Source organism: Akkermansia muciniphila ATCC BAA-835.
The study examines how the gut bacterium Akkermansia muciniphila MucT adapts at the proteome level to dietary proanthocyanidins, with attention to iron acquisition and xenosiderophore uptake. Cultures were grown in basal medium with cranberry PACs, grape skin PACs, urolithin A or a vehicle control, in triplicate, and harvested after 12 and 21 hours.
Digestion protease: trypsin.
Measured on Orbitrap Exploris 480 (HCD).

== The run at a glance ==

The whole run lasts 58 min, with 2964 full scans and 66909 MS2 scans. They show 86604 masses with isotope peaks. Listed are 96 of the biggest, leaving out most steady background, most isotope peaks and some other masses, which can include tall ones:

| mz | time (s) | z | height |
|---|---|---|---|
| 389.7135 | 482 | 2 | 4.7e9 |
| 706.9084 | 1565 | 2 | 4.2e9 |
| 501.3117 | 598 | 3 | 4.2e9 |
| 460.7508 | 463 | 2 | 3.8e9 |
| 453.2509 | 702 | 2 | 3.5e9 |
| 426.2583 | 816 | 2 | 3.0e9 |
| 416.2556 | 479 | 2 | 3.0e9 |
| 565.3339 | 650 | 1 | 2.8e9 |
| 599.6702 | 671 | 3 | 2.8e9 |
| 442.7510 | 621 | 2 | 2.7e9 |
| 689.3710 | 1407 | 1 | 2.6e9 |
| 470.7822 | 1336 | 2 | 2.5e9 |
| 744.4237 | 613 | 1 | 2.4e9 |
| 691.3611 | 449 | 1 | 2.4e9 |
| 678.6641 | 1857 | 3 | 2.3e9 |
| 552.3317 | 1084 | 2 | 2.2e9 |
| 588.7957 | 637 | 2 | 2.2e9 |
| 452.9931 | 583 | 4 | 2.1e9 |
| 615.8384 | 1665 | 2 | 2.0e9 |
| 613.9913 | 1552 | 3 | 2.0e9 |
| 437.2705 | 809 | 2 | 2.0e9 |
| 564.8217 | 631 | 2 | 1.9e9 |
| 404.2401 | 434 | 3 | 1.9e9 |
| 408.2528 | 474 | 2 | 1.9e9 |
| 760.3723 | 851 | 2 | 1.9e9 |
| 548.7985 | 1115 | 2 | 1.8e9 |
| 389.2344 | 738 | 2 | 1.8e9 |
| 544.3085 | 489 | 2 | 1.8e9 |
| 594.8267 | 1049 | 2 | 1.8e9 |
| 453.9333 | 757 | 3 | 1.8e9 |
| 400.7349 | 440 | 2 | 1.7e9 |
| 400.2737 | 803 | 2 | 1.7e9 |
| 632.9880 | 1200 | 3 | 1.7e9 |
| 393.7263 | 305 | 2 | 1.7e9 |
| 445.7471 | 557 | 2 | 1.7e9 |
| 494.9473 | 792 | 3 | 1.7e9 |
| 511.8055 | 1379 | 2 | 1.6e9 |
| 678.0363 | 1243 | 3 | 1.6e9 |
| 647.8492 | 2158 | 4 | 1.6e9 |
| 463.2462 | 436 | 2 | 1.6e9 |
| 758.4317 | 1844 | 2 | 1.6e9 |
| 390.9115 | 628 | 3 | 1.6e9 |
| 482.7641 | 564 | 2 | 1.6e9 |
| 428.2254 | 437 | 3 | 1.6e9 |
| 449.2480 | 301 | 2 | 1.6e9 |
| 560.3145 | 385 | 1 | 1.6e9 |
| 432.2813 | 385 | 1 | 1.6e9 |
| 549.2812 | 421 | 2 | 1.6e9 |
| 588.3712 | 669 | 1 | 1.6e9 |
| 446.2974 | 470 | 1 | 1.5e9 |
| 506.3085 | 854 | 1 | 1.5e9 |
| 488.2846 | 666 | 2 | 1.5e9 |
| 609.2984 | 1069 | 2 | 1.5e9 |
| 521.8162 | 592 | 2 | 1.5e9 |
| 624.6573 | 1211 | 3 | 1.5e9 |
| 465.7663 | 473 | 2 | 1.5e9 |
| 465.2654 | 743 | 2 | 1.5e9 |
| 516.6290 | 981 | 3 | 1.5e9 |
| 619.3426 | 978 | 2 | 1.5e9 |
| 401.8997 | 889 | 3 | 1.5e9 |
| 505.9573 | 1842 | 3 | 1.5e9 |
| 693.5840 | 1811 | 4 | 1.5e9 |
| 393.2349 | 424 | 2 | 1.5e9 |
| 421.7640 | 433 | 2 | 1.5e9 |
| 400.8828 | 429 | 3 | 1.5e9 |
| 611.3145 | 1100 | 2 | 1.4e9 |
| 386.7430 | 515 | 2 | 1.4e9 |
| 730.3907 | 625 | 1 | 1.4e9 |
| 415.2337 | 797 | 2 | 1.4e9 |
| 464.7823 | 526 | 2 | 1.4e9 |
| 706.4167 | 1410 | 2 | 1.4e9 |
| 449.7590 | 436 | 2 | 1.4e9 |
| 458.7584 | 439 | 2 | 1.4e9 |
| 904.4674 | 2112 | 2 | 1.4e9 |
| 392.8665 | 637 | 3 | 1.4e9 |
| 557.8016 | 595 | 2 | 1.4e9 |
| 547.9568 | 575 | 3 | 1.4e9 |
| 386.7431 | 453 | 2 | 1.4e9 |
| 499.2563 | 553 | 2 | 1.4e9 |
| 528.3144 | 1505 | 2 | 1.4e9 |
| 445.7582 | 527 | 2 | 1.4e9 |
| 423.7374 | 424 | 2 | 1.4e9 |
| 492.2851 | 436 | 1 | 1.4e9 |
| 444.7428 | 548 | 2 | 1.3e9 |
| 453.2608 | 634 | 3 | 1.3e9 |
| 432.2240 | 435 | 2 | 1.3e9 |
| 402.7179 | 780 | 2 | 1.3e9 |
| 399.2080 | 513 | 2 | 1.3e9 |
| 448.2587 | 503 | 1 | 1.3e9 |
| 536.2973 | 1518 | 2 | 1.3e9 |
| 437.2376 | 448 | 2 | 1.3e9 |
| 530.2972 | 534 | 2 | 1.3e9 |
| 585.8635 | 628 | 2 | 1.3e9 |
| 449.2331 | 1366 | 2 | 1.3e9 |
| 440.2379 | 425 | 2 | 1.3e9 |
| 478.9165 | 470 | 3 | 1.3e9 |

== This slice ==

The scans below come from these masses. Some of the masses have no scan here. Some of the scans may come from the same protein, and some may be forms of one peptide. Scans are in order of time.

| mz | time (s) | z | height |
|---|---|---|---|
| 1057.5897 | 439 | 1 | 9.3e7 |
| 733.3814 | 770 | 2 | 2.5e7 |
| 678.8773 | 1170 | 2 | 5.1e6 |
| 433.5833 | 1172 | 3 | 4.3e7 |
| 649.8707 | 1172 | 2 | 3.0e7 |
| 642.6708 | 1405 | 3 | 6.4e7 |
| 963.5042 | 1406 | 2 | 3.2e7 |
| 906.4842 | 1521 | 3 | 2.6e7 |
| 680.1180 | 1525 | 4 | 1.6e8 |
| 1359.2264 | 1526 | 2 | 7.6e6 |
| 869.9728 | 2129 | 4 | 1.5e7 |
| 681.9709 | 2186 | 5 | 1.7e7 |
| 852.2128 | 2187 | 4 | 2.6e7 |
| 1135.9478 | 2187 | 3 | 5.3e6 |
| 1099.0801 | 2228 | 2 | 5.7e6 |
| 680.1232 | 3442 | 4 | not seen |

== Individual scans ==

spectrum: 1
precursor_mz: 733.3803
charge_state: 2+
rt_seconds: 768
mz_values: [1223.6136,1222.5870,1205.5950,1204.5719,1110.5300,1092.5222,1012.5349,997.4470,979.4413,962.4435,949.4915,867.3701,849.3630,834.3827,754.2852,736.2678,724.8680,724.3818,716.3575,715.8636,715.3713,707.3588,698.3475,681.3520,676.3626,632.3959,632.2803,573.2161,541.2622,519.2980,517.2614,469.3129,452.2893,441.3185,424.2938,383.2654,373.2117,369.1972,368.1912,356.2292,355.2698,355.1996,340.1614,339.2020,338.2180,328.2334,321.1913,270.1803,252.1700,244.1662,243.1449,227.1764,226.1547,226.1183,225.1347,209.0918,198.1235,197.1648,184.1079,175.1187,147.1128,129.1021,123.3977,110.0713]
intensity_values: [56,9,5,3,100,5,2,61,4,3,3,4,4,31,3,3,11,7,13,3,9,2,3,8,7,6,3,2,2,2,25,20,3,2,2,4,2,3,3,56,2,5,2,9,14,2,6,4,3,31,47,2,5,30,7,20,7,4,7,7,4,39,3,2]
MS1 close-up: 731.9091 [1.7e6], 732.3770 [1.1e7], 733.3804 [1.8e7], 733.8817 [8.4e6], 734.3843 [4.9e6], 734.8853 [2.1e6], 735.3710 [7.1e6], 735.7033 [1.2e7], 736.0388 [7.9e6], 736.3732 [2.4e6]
Peak labels: y1 +K 147.1128; y2 +P 244.1662; y3 +E 373.2117; y5 +GS 517.2614; y8 +TTD 834.3827; y9 +Y 997.4470; y10 +L 1110.5300; y11 +I 1223.6136; y12^2+ +K 676.3626; b2 +NK 243.1449; b3 +I 356.2292; b4 +L 469.3129; b8 949.4915; b11 +GSE 1222.5870; y1-H2O 129.1021; y2-H2O 226.1547; y3-H2O 355.1996; y9-H2O 979.4413; y10-H2O 1092.5222; y11-H2O 1205.5950; b2-H2O 225.1347; b2-NH3 226.1183; b3-H2O 338.2180; b3-NH3 339.2020; b4-NH3 452.2893; a3 328.2334; a4 441.3185; precursor-NH3^2+ 724.8680; int(IL) 227.1764; int(KIL) 355.2698
Proposed peptides: {"NKILYTTDGSEPK": 0.99}

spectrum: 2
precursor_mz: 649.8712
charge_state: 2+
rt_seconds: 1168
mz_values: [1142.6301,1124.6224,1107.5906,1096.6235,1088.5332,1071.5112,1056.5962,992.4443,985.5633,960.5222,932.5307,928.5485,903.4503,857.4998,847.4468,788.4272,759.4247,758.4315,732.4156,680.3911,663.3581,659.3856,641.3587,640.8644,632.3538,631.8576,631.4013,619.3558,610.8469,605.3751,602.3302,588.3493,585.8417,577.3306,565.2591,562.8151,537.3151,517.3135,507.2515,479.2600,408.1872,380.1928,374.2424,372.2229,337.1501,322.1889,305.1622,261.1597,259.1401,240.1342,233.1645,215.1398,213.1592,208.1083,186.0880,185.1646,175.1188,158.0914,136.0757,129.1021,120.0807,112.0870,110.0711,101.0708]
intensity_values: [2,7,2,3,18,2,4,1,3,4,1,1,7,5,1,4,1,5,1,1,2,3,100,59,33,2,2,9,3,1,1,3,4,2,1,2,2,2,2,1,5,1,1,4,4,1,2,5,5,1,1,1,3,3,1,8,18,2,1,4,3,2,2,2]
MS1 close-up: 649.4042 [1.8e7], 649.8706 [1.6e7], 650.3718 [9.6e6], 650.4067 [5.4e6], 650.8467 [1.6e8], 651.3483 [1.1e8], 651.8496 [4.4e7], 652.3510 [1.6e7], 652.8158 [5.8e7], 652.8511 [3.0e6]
Peak labels: y1 +R 175.1188; y2 +F 322.1889; y5 +PSI 619.3558; y10^2+ 537.3151; y11^2+ +P 585.8417; b7 680.3911; b11 1124.6224; b11^2+ 562.8151; y1-NH3 158.0914; y2-NH3 305.1622; y5-NH3 602.3302; y6-NH3 758.4315; y7-NH3 857.4998; y9-NH3 985.5633; y10-NH3 1056.5962; y11-NH3^2+ 577.3306; b2-H2O 208.1083; b4-NH3 337.1501; b5-NH3 408.1872; b6-NH3 507.2515; b7-NH3 663.3581; b8-H2O 759.4247; b9-NH3 847.4468; b10-NH3 960.5222; b11-NH3 1107.5906; a1 101.0708; a11 1096.6235; precursor-H2O^2+ 640.8644; precursor-NH3^2+ 641.3587; int(IF-CO) 233.1645; int(IF) 261.1597; Imm-R-NH3 112.0870; Imm-F 120.0807
Proposed peptides: {"QPAGAVRPSIFR": 0.90}
Another precursor seems to contribute: VIGQDEAASAIAR, charge 2, m/z 650.85; its peaks: b2 213.1592; y5 517.3135; y6 588.3493; y7 659.3856; y8 788.4272; y9 903.4503; y11 1088.5332

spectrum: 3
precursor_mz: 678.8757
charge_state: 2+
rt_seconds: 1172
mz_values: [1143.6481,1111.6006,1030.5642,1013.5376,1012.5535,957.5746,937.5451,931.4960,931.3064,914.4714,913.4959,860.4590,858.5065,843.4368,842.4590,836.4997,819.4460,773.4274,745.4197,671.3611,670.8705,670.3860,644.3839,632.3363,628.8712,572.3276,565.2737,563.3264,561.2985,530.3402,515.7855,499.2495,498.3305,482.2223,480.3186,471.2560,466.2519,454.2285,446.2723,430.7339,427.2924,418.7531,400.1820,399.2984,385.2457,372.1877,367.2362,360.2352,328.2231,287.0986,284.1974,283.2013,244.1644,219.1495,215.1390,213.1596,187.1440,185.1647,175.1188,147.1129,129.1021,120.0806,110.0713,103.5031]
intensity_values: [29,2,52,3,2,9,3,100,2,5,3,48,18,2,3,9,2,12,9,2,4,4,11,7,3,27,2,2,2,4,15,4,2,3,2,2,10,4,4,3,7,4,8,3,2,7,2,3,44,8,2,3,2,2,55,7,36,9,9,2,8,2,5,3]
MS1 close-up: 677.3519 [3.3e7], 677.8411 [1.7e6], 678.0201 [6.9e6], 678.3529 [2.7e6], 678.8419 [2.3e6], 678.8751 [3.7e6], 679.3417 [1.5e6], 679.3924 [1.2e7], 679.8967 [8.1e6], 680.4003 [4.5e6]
Peak labels: y1 +K 147.1129; y4 +GKN 446.2723; y5 +D 561.2985; y6 +A 632.3363; y7 +I 745.4197; y8 +I 858.5065; y9 +V 957.5746; b3 +GDN 287.0986; b4 +L 400.1820; b5 +V 499.2495; y1-H2O 129.1021; b5-NH3 482.2223; a4 372.1877; a5 471.2560
Proposed peptides: {"GDNLVIIADGKNK": 0.90}

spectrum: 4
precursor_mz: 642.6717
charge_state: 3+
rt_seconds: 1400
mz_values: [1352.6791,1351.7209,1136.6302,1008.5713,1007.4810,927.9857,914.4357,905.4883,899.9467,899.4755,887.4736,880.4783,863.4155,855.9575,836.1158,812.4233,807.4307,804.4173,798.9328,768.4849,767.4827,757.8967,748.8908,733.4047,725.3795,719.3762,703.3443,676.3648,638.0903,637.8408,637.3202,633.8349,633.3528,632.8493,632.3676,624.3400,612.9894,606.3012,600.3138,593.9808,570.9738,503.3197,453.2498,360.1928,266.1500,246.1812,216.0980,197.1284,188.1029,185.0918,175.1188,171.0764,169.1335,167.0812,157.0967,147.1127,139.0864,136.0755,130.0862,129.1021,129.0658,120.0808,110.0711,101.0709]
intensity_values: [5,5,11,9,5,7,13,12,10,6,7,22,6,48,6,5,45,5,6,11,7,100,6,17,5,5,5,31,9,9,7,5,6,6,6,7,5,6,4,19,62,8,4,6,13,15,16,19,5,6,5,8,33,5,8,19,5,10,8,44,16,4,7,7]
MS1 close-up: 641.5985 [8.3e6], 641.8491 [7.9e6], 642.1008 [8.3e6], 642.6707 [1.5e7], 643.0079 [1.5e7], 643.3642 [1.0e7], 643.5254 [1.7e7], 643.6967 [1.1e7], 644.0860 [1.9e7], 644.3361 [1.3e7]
Peak labels: y1 +K 147.1127; y2 +V 246.1812; y5 +SGI 503.3197; y6 +E 632.3676; y7 +T 733.4047; y8 +F 880.4783; y9 +K 1008.5713; y11 +GA 1136.6302; y12^2+ +Q 632.8493; y13 +S 1351.7209; y13^2+ 676.3648; y14^2+ +Y 757.8967; y15^2+ +V 807.4307; y16^2+ +P 855.9575; y16^3+ 570.9738; y17^2+ +S 899.4755; y18^2+ +G 927.9857; b2 +AG 129.0658; b3 +S 216.0980; y1-H2O 129.1021; y1-NH3 130.0862; y12-NH3^2+ 624.3400; y14-H2O^2+ 748.8908; b14-H2O^2+ 703.3443; a2 101.0709; a3 188.1029; int(SP-CO) 157.0967; int(SP-H2O) 167.0812; int(PV-CO) 169.1335; int(SP) 185.0918; int(PV) 197.1284; int(PVY) 360.1928; Imm-F 120.0808; Imm-Y 136.0755; y12^2+ isotope 633.3528
Proposed peptides: {"AGSPVYSQGAKFTESGIVK": 0.99}

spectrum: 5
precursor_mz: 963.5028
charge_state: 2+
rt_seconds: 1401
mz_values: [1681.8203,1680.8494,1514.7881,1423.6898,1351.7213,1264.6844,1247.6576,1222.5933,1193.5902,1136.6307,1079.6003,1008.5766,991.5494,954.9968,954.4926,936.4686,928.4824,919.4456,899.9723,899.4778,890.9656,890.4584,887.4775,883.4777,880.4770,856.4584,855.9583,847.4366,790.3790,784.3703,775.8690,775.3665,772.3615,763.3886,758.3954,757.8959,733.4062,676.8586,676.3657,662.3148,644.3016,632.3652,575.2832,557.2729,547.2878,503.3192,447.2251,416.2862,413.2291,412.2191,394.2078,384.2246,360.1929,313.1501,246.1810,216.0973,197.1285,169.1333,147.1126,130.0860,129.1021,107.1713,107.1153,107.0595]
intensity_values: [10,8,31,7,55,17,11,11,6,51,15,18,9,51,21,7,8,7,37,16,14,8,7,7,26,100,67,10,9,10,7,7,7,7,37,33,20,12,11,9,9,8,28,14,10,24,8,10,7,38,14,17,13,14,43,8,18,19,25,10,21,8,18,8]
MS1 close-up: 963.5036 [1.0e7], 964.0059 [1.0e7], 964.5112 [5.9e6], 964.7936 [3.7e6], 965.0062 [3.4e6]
Same neutral mass as scan 4, at another charge and at about the same time. The peaks in common include that scan's y8, y9, y11, y13, y13^2+, y14^2+, y16^2+ and y17^2+.
Peak labels: y1 +K 147.1126; y2 +V 246.1810; y4 +GI 416.2862; y5 +S 503.3192; y6 +E 632.3652; y7 +T 733.4062; y8 +F 880.4770; y9 +K 1008.5766; y10 +A 1079.6003; y11 +G 1136.6307; y12 +Q 1264.6844; y13 +S 1351.7213; y13^2+ 676.3657; y14 +Y 1514.7881; y14^2+ 757.8959; y16^2+ +PV 855.9583; y17^2+ +S 899.4778; b3 +AGS 216.0973; b4 +P 313.1501; b5 +V 412.2191; b6 +Y 575.2832; b7 +S 662.3148; b8 +Q 790.3790; b12 1193.5902; b14 +TE 1423.6898; b16^2+ +SG 784.3703; b18^2+ +IV 890.4584; y1-H2O 129.1021; y1-NH3 130.0860; y9-NH3 991.5494; y12-NH3 1247.6576; y16-NH3^2+ 847.4366; y17-NH3^2+ 890.9656; b5-H2O 394.2078; b6-H2O 557.2729; b7-H2O 644.3016; b8-H2O 772.3615; b16-H2O^2+ 775.3665; b16-NH3^2+ 775.8690; a5 384.2246; a6 547.2878; precursor-H2O^2+ 954.4926; precursor-NH3^2+ 954.9968; int(PV-CO) 169.1333; int(PV) 197.1285; int(PVY) 360.1929; int(SPVY) 447.2251; y14^2+ isotope 758.3954; y16^2+ isotope 856.4584
Proposed peptides: {"AGSPVYSQGAKFTESGIVK": 0.99}

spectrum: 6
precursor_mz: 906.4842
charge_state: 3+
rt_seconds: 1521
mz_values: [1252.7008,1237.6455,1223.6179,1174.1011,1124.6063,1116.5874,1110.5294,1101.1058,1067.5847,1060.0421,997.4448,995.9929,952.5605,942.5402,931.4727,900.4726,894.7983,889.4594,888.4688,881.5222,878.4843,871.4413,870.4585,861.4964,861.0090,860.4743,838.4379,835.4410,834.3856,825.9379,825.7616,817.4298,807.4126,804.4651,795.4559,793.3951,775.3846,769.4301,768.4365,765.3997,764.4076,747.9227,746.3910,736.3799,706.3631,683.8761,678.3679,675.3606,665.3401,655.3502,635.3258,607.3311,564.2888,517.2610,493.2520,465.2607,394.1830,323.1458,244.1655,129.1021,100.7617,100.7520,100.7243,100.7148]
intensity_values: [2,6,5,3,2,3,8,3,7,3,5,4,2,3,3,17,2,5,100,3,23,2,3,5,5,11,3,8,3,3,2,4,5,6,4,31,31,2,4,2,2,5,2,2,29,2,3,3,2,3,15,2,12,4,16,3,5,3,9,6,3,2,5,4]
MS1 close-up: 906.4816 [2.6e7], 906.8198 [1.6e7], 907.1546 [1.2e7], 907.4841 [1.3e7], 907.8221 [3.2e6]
Relative to scan 1, this peptide measures about 1251.68 Da heavier. Shared peaks include scan 1's y2, y5, y8, y9, y10 and y11.
Peak labels: y2 +PK 244.1655; y5 +GSE 517.2610; y8 +TTD 834.3856; y9 +Y 997.4448; y10 +L 1110.5294; y11 +I 1223.6179; y15^2+ 825.9379; y23^3+ 835.4410; b6 655.3502; b7 +I 768.4365; b8 +I 881.5222; b9 +A 952.5605; b10 +D 1067.5847; b11 +G 1124.6063; b12 +K 1252.7008; b13^2+ +N 683.8761; b14^2+ +K 747.9227; b15^2+ +I 804.4651; b16^2+ +L 861.0090; b17^2+ +Y 942.5402; b20^2+ +TTD 1101.1058; b23^2+ +GSE 1237.6455; y1-H2O 129.1021; y15-NH3^2+ 817.4298; b13-NH3^2+ 675.3606; b15-H2O^2+ 795.4559
Proposed peptides: {"RGDNLVIIADGKNKILYTTDGSEPK": 0.99}

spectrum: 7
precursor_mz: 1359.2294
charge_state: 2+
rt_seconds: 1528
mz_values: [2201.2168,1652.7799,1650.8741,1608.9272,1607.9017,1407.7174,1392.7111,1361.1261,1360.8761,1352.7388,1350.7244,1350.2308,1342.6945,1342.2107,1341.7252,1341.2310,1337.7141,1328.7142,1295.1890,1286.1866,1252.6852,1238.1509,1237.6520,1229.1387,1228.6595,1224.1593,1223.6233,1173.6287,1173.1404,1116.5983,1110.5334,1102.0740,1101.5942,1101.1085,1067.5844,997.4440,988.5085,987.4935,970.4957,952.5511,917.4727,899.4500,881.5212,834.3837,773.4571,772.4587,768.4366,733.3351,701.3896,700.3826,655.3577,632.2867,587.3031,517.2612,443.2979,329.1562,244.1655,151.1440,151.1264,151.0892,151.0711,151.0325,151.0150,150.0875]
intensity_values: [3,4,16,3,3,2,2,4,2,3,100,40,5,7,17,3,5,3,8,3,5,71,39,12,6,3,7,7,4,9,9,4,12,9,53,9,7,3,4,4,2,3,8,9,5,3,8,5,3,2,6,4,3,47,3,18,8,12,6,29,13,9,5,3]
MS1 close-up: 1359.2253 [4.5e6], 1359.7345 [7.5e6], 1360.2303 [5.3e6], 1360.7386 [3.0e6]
Same neutral mass as scan 6, at another charge and at about the same time. Recurring here: that scan's b20^2+, b23^2+, y2, y5, y8, y9, y10 and y11.
Peak labels: y2 +PK 244.1655; y5 +GSE 517.2612; y6 +D 632.2867; y7 +T 733.3351; y8 +T 834.3837; y9 +Y 997.4440; y10 +L 1110.5334; y11 +I 1223.6233; y15 1650.8741; b3 +RGD 329.1562; b6 +NLV 655.3577; b7 +I 768.4366; b8 +I 881.5212; b9 +A 952.5511; b10 +D 1067.5844; b12 +GK 1252.6852; b15 +NKI 1607.9017; b20 2201.2168; b20^2+ 1101.1085; b22^2+ +GS 1173.1404; b23^2+ +E 1237.6520; b24^2+ +P 1286.1866; b23-H2O^2+ 1228.6595; b23-NH3^2+ 1229.1387; precursor-H2O^2+ 1350.2308; precursor-NH3^2+ 1350.7244; b23^2+ isotope 1238.1509
Proposed peptides: {"RGDNLVIIADGKNKILYTTDGSEPK": 0.99}

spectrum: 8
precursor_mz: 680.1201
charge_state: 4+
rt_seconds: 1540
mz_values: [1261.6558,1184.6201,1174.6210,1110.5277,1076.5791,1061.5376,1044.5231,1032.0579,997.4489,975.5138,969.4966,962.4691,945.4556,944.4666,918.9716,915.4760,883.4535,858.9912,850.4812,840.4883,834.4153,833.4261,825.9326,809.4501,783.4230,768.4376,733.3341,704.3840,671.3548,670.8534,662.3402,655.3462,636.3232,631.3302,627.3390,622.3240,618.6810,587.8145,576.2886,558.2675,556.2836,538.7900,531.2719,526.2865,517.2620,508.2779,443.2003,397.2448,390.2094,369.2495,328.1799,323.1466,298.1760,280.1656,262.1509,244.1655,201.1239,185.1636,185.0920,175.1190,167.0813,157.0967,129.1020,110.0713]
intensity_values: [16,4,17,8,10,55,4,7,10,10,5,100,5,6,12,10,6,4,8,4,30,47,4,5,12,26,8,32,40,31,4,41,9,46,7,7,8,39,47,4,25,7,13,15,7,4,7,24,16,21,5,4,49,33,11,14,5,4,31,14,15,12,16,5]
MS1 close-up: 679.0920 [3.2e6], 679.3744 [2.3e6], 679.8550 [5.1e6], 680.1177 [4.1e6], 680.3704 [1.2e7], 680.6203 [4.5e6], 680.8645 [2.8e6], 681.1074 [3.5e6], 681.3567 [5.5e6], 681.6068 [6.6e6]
The same neutral mass as scan 7, in a different charge state and at about the same time. Shared peaks include scan 7's b6, b7, y2, y5, y7, y9 and y10.
Peak labels: y2 +PK 244.1655; y5 +GSE 517.2620; y7 +TD 733.3341; y9 +YT 997.4489; y10 +L 1110.5277; y15^2+ 825.9326; y16^2+ +D 883.4535; y17^2+ +A 918.9716; y18^2+ +I 975.5138; y19^2+ +I 1032.0579; b4 443.2003; b5 +L 556.2836; b6 +V 655.3462; b6^2+ 328.1799; b7 +I 768.4376; y1-H2O 129.1020
Proposed peptides: {"RGDNLVIIADGKNKILYTTDGSEPK": 0.99}

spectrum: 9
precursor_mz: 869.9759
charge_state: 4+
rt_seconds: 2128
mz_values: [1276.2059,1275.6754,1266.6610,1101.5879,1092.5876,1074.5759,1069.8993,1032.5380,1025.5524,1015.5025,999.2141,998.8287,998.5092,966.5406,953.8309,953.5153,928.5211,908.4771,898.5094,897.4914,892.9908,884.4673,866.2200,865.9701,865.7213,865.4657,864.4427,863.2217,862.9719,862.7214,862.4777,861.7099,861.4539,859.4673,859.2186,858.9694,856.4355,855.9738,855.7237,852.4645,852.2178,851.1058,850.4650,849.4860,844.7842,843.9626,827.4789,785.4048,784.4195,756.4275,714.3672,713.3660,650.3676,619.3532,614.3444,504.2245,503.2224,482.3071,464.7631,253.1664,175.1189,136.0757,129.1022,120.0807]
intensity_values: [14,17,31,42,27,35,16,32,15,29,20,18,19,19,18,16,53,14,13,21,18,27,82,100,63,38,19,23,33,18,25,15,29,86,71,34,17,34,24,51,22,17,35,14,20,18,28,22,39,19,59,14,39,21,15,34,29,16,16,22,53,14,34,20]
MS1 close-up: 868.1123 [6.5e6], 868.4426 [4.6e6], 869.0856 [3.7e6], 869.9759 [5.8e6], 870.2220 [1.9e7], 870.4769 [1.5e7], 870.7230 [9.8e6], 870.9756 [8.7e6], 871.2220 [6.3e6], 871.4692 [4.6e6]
Peak labels: y1 +R 175.1189; y5 619.3532; y17^3+ 650.3676; y22^3+ 850.4650; y27^3+ 998.5092; y29^3+ +IT 1069.8993; b7 756.4275; b8 +A 827.4789; b9 +T 928.5211; b9^2+ 464.7631; b23^2+ 1266.6610; b23^3+ 844.7842; b26^3+ +AVR 953.5153; b30^3+ 1101.5879; y15-NH3^2+ 849.4860; y16-NH3^2+ 892.9908; y17-NH3^2+ 966.5406; y19-NH3^2+ 1074.5759; b2-NH3 253.1664; precursor-H2O^4+ 865.4657; precursor-NH3^4+ 865.7213; Imm-F 120.0807; precursor-NH3^4+ isotope 865.9701; precursor-NH3^4+ 2nd isotope 866.2200
Proposed peptides: {"LRITGSQATPC(pam)ISEFSLFRQPAGAVRPSIFR": 0.30}

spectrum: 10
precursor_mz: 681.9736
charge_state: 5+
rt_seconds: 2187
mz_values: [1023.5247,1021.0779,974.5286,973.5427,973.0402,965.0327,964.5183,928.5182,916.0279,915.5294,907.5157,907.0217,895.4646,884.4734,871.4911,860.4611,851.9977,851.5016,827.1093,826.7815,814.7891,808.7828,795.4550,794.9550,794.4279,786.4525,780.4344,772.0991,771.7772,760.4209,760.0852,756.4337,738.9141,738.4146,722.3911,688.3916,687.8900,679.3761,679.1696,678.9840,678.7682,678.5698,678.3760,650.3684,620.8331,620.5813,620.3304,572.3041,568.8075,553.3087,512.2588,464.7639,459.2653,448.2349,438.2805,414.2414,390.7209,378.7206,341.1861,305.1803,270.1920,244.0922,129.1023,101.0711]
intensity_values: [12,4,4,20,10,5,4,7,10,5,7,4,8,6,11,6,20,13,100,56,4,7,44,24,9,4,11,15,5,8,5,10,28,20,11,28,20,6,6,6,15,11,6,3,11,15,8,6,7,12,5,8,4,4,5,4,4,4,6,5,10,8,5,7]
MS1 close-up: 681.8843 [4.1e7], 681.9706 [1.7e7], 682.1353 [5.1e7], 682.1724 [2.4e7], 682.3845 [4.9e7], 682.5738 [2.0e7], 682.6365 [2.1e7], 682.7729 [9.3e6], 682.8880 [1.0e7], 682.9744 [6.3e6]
Peak labels: y17^3+ 650.3684; y19^3+ +SE 722.3911; y20^3+ +I 760.0852; y21^3+ +C 794.4279; y22^3+ +P 826.7815; y23^3+ +T 860.4611; b2 +LR 270.1920; b7 756.4337; b7^2+ 378.7206; b8^2+ +A 414.2414; b9 +T 928.5182; b9^2+ 464.7639; b7-H2O 738.4146; precursor-H2O^5+ 678.3760; precursor-NH3^5+ 678.5698; Imm-Q 101.0711; precursor-NH3^5+ isotope 678.7682; y20^3+ isotope 760.4209; y22^3+ isotope 827.1093
Proposed peptides: {"LRITGSQATPCISEFSLFRQPAGAVRPSIFR": 0.90}
Another precursor seems to contribute: RIPADQVDQLLTPIFDREAIKSAK, charge 4, m/z 681.88; its peaks: y3 305.1803; b4 438.2805; b5 553.3087; b7 780.4344; b8 895.4646; b9 1023.5247

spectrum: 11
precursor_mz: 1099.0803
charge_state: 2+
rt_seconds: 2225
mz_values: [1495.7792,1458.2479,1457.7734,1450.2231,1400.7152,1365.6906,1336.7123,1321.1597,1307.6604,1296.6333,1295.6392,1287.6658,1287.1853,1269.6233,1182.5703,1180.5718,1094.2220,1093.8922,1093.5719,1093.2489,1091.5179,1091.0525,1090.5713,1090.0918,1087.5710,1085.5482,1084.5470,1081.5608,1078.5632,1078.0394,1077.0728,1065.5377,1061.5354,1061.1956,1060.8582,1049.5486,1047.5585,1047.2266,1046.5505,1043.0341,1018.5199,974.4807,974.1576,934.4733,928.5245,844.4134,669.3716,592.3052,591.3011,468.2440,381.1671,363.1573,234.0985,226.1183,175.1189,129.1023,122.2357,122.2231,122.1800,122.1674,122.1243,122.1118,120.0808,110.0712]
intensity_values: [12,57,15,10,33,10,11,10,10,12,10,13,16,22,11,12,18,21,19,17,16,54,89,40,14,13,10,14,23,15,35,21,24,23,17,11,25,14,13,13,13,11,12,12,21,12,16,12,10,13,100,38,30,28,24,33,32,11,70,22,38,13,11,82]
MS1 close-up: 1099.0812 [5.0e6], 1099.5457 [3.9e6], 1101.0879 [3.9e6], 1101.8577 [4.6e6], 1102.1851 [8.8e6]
Peak labels: y1 +R 175.1189; y5 669.3716; y10 1269.6233; b9 928.5245; b11-NH3 1182.5703; b11-H2O^2+ 591.3011; precursor-H2O^2+ 1090.0918; precursor-NH3^2+ 1090.5713; Imm-F 120.0808
Proposed peptides: {"LRITGSQATPC(pam)ISEFSLFR": 0.35}

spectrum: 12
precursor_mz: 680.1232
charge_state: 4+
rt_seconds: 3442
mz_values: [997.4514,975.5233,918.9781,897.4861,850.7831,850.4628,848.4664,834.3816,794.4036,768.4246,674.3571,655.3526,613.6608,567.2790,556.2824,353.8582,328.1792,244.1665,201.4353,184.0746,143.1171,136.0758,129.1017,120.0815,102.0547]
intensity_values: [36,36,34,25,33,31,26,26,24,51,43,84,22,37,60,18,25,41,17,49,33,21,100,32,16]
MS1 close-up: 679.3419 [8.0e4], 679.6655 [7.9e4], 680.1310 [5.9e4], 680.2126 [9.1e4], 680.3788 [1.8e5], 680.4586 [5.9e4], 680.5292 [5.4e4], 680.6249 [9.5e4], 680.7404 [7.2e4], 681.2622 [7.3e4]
Same precursor as scan 8, but 32 min later. Shared peaks include scan 8's b5, b6, b6^2+, b7, y2, y9, y17^2+ and y18^2+.
Peak labels: y2 +PK 244.1665; y8 834.3816; y9 +Y 997.4514; y17^2+ 918.9781; y18^2+ +I 975.5233; b5 556.2824; b6 +V 655.3526; b6^2+ 328.1792; b7 +I 768.4246; y1-H2O 129.1017; Imm-E 102.0547; Imm-Y 136.0758
Proposed peptides: {"RGDNLVIIADGKNKILYTTDGSEPK": 0.90}

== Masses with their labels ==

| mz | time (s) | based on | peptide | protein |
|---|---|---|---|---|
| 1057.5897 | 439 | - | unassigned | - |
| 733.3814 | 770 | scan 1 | NKILYTTDGSEPK | alpha-L-fucosidase (B2UNB9) |
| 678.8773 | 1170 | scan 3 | GDNLVIIADGKNK | alpha-L-fucosidase (B2UNB9) |
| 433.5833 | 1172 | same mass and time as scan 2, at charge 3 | QPAGAVRPSIFR | alpha-L-fucosidase (B2UNB9) |
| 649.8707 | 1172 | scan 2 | QPAGAVRPSIFR | alpha-L-fucosidase (B2UNB9) |
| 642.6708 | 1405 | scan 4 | AGSPVYSQGAKFTESGIVK | alpha-L-fucosidase (B2UNB9) |
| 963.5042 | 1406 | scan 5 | AGSPVYSQGAKFTESGIVK | alpha-L-fucosidase (B2UNB9) |
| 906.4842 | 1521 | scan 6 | RGDNLVIIADGKNKILYTTDGSEPK | alpha-L-fucosidase (B2UNB9) |
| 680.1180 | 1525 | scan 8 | RGDNLVIIADGKNKILYTTDGSEPK | alpha-L-fucosidase (B2UNB9) |
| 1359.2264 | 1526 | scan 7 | RGDNLVIIADGKNKILYTTDGSEPK | alpha-L-fucosidase (B2UNB9) |
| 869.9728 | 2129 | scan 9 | LRITGSQATPC(pam)ISEFSLFRQPAGAVRPSIFR (only a guess) | alpha-L-fucosidase (B2UNB9), if the peptide is right |
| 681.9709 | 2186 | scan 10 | LRITGSQATPCISEFSLFRQPAGAVRPSIFR | alpha-L-fucosidase (B2UNB9) |
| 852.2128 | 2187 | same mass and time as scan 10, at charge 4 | LRITGSQATPCISEFSLFRQPAGAVRPSIFR | alpha-L-fucosidase (B2UNB9) |
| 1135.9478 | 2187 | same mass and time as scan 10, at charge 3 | LRITGSQATPCISEFSLFRQPAGAVRPSIFR | alpha-L-fucosidase (B2UNB9) |
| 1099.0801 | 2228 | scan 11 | LRITGSQATPC(pam)ISEFSLFR (only a guess) | alpha-L-fucosidase (B2UNB9), if the peptide is right |
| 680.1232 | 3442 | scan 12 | RGDNLVIIADGKNKILYTTDGSEPK | alpha-L-fucosidase (B2UNB9) |

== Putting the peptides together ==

- Scans 1, 2, 3, 4, 5, 6, 7, 8, 10 and 12: 6 peptides of alpha-L-fucosidase (Amuc_0392, B2UNB9). These scans cover residues 478-552 of its 709 residues. Scans 9 and 11 may belong here too.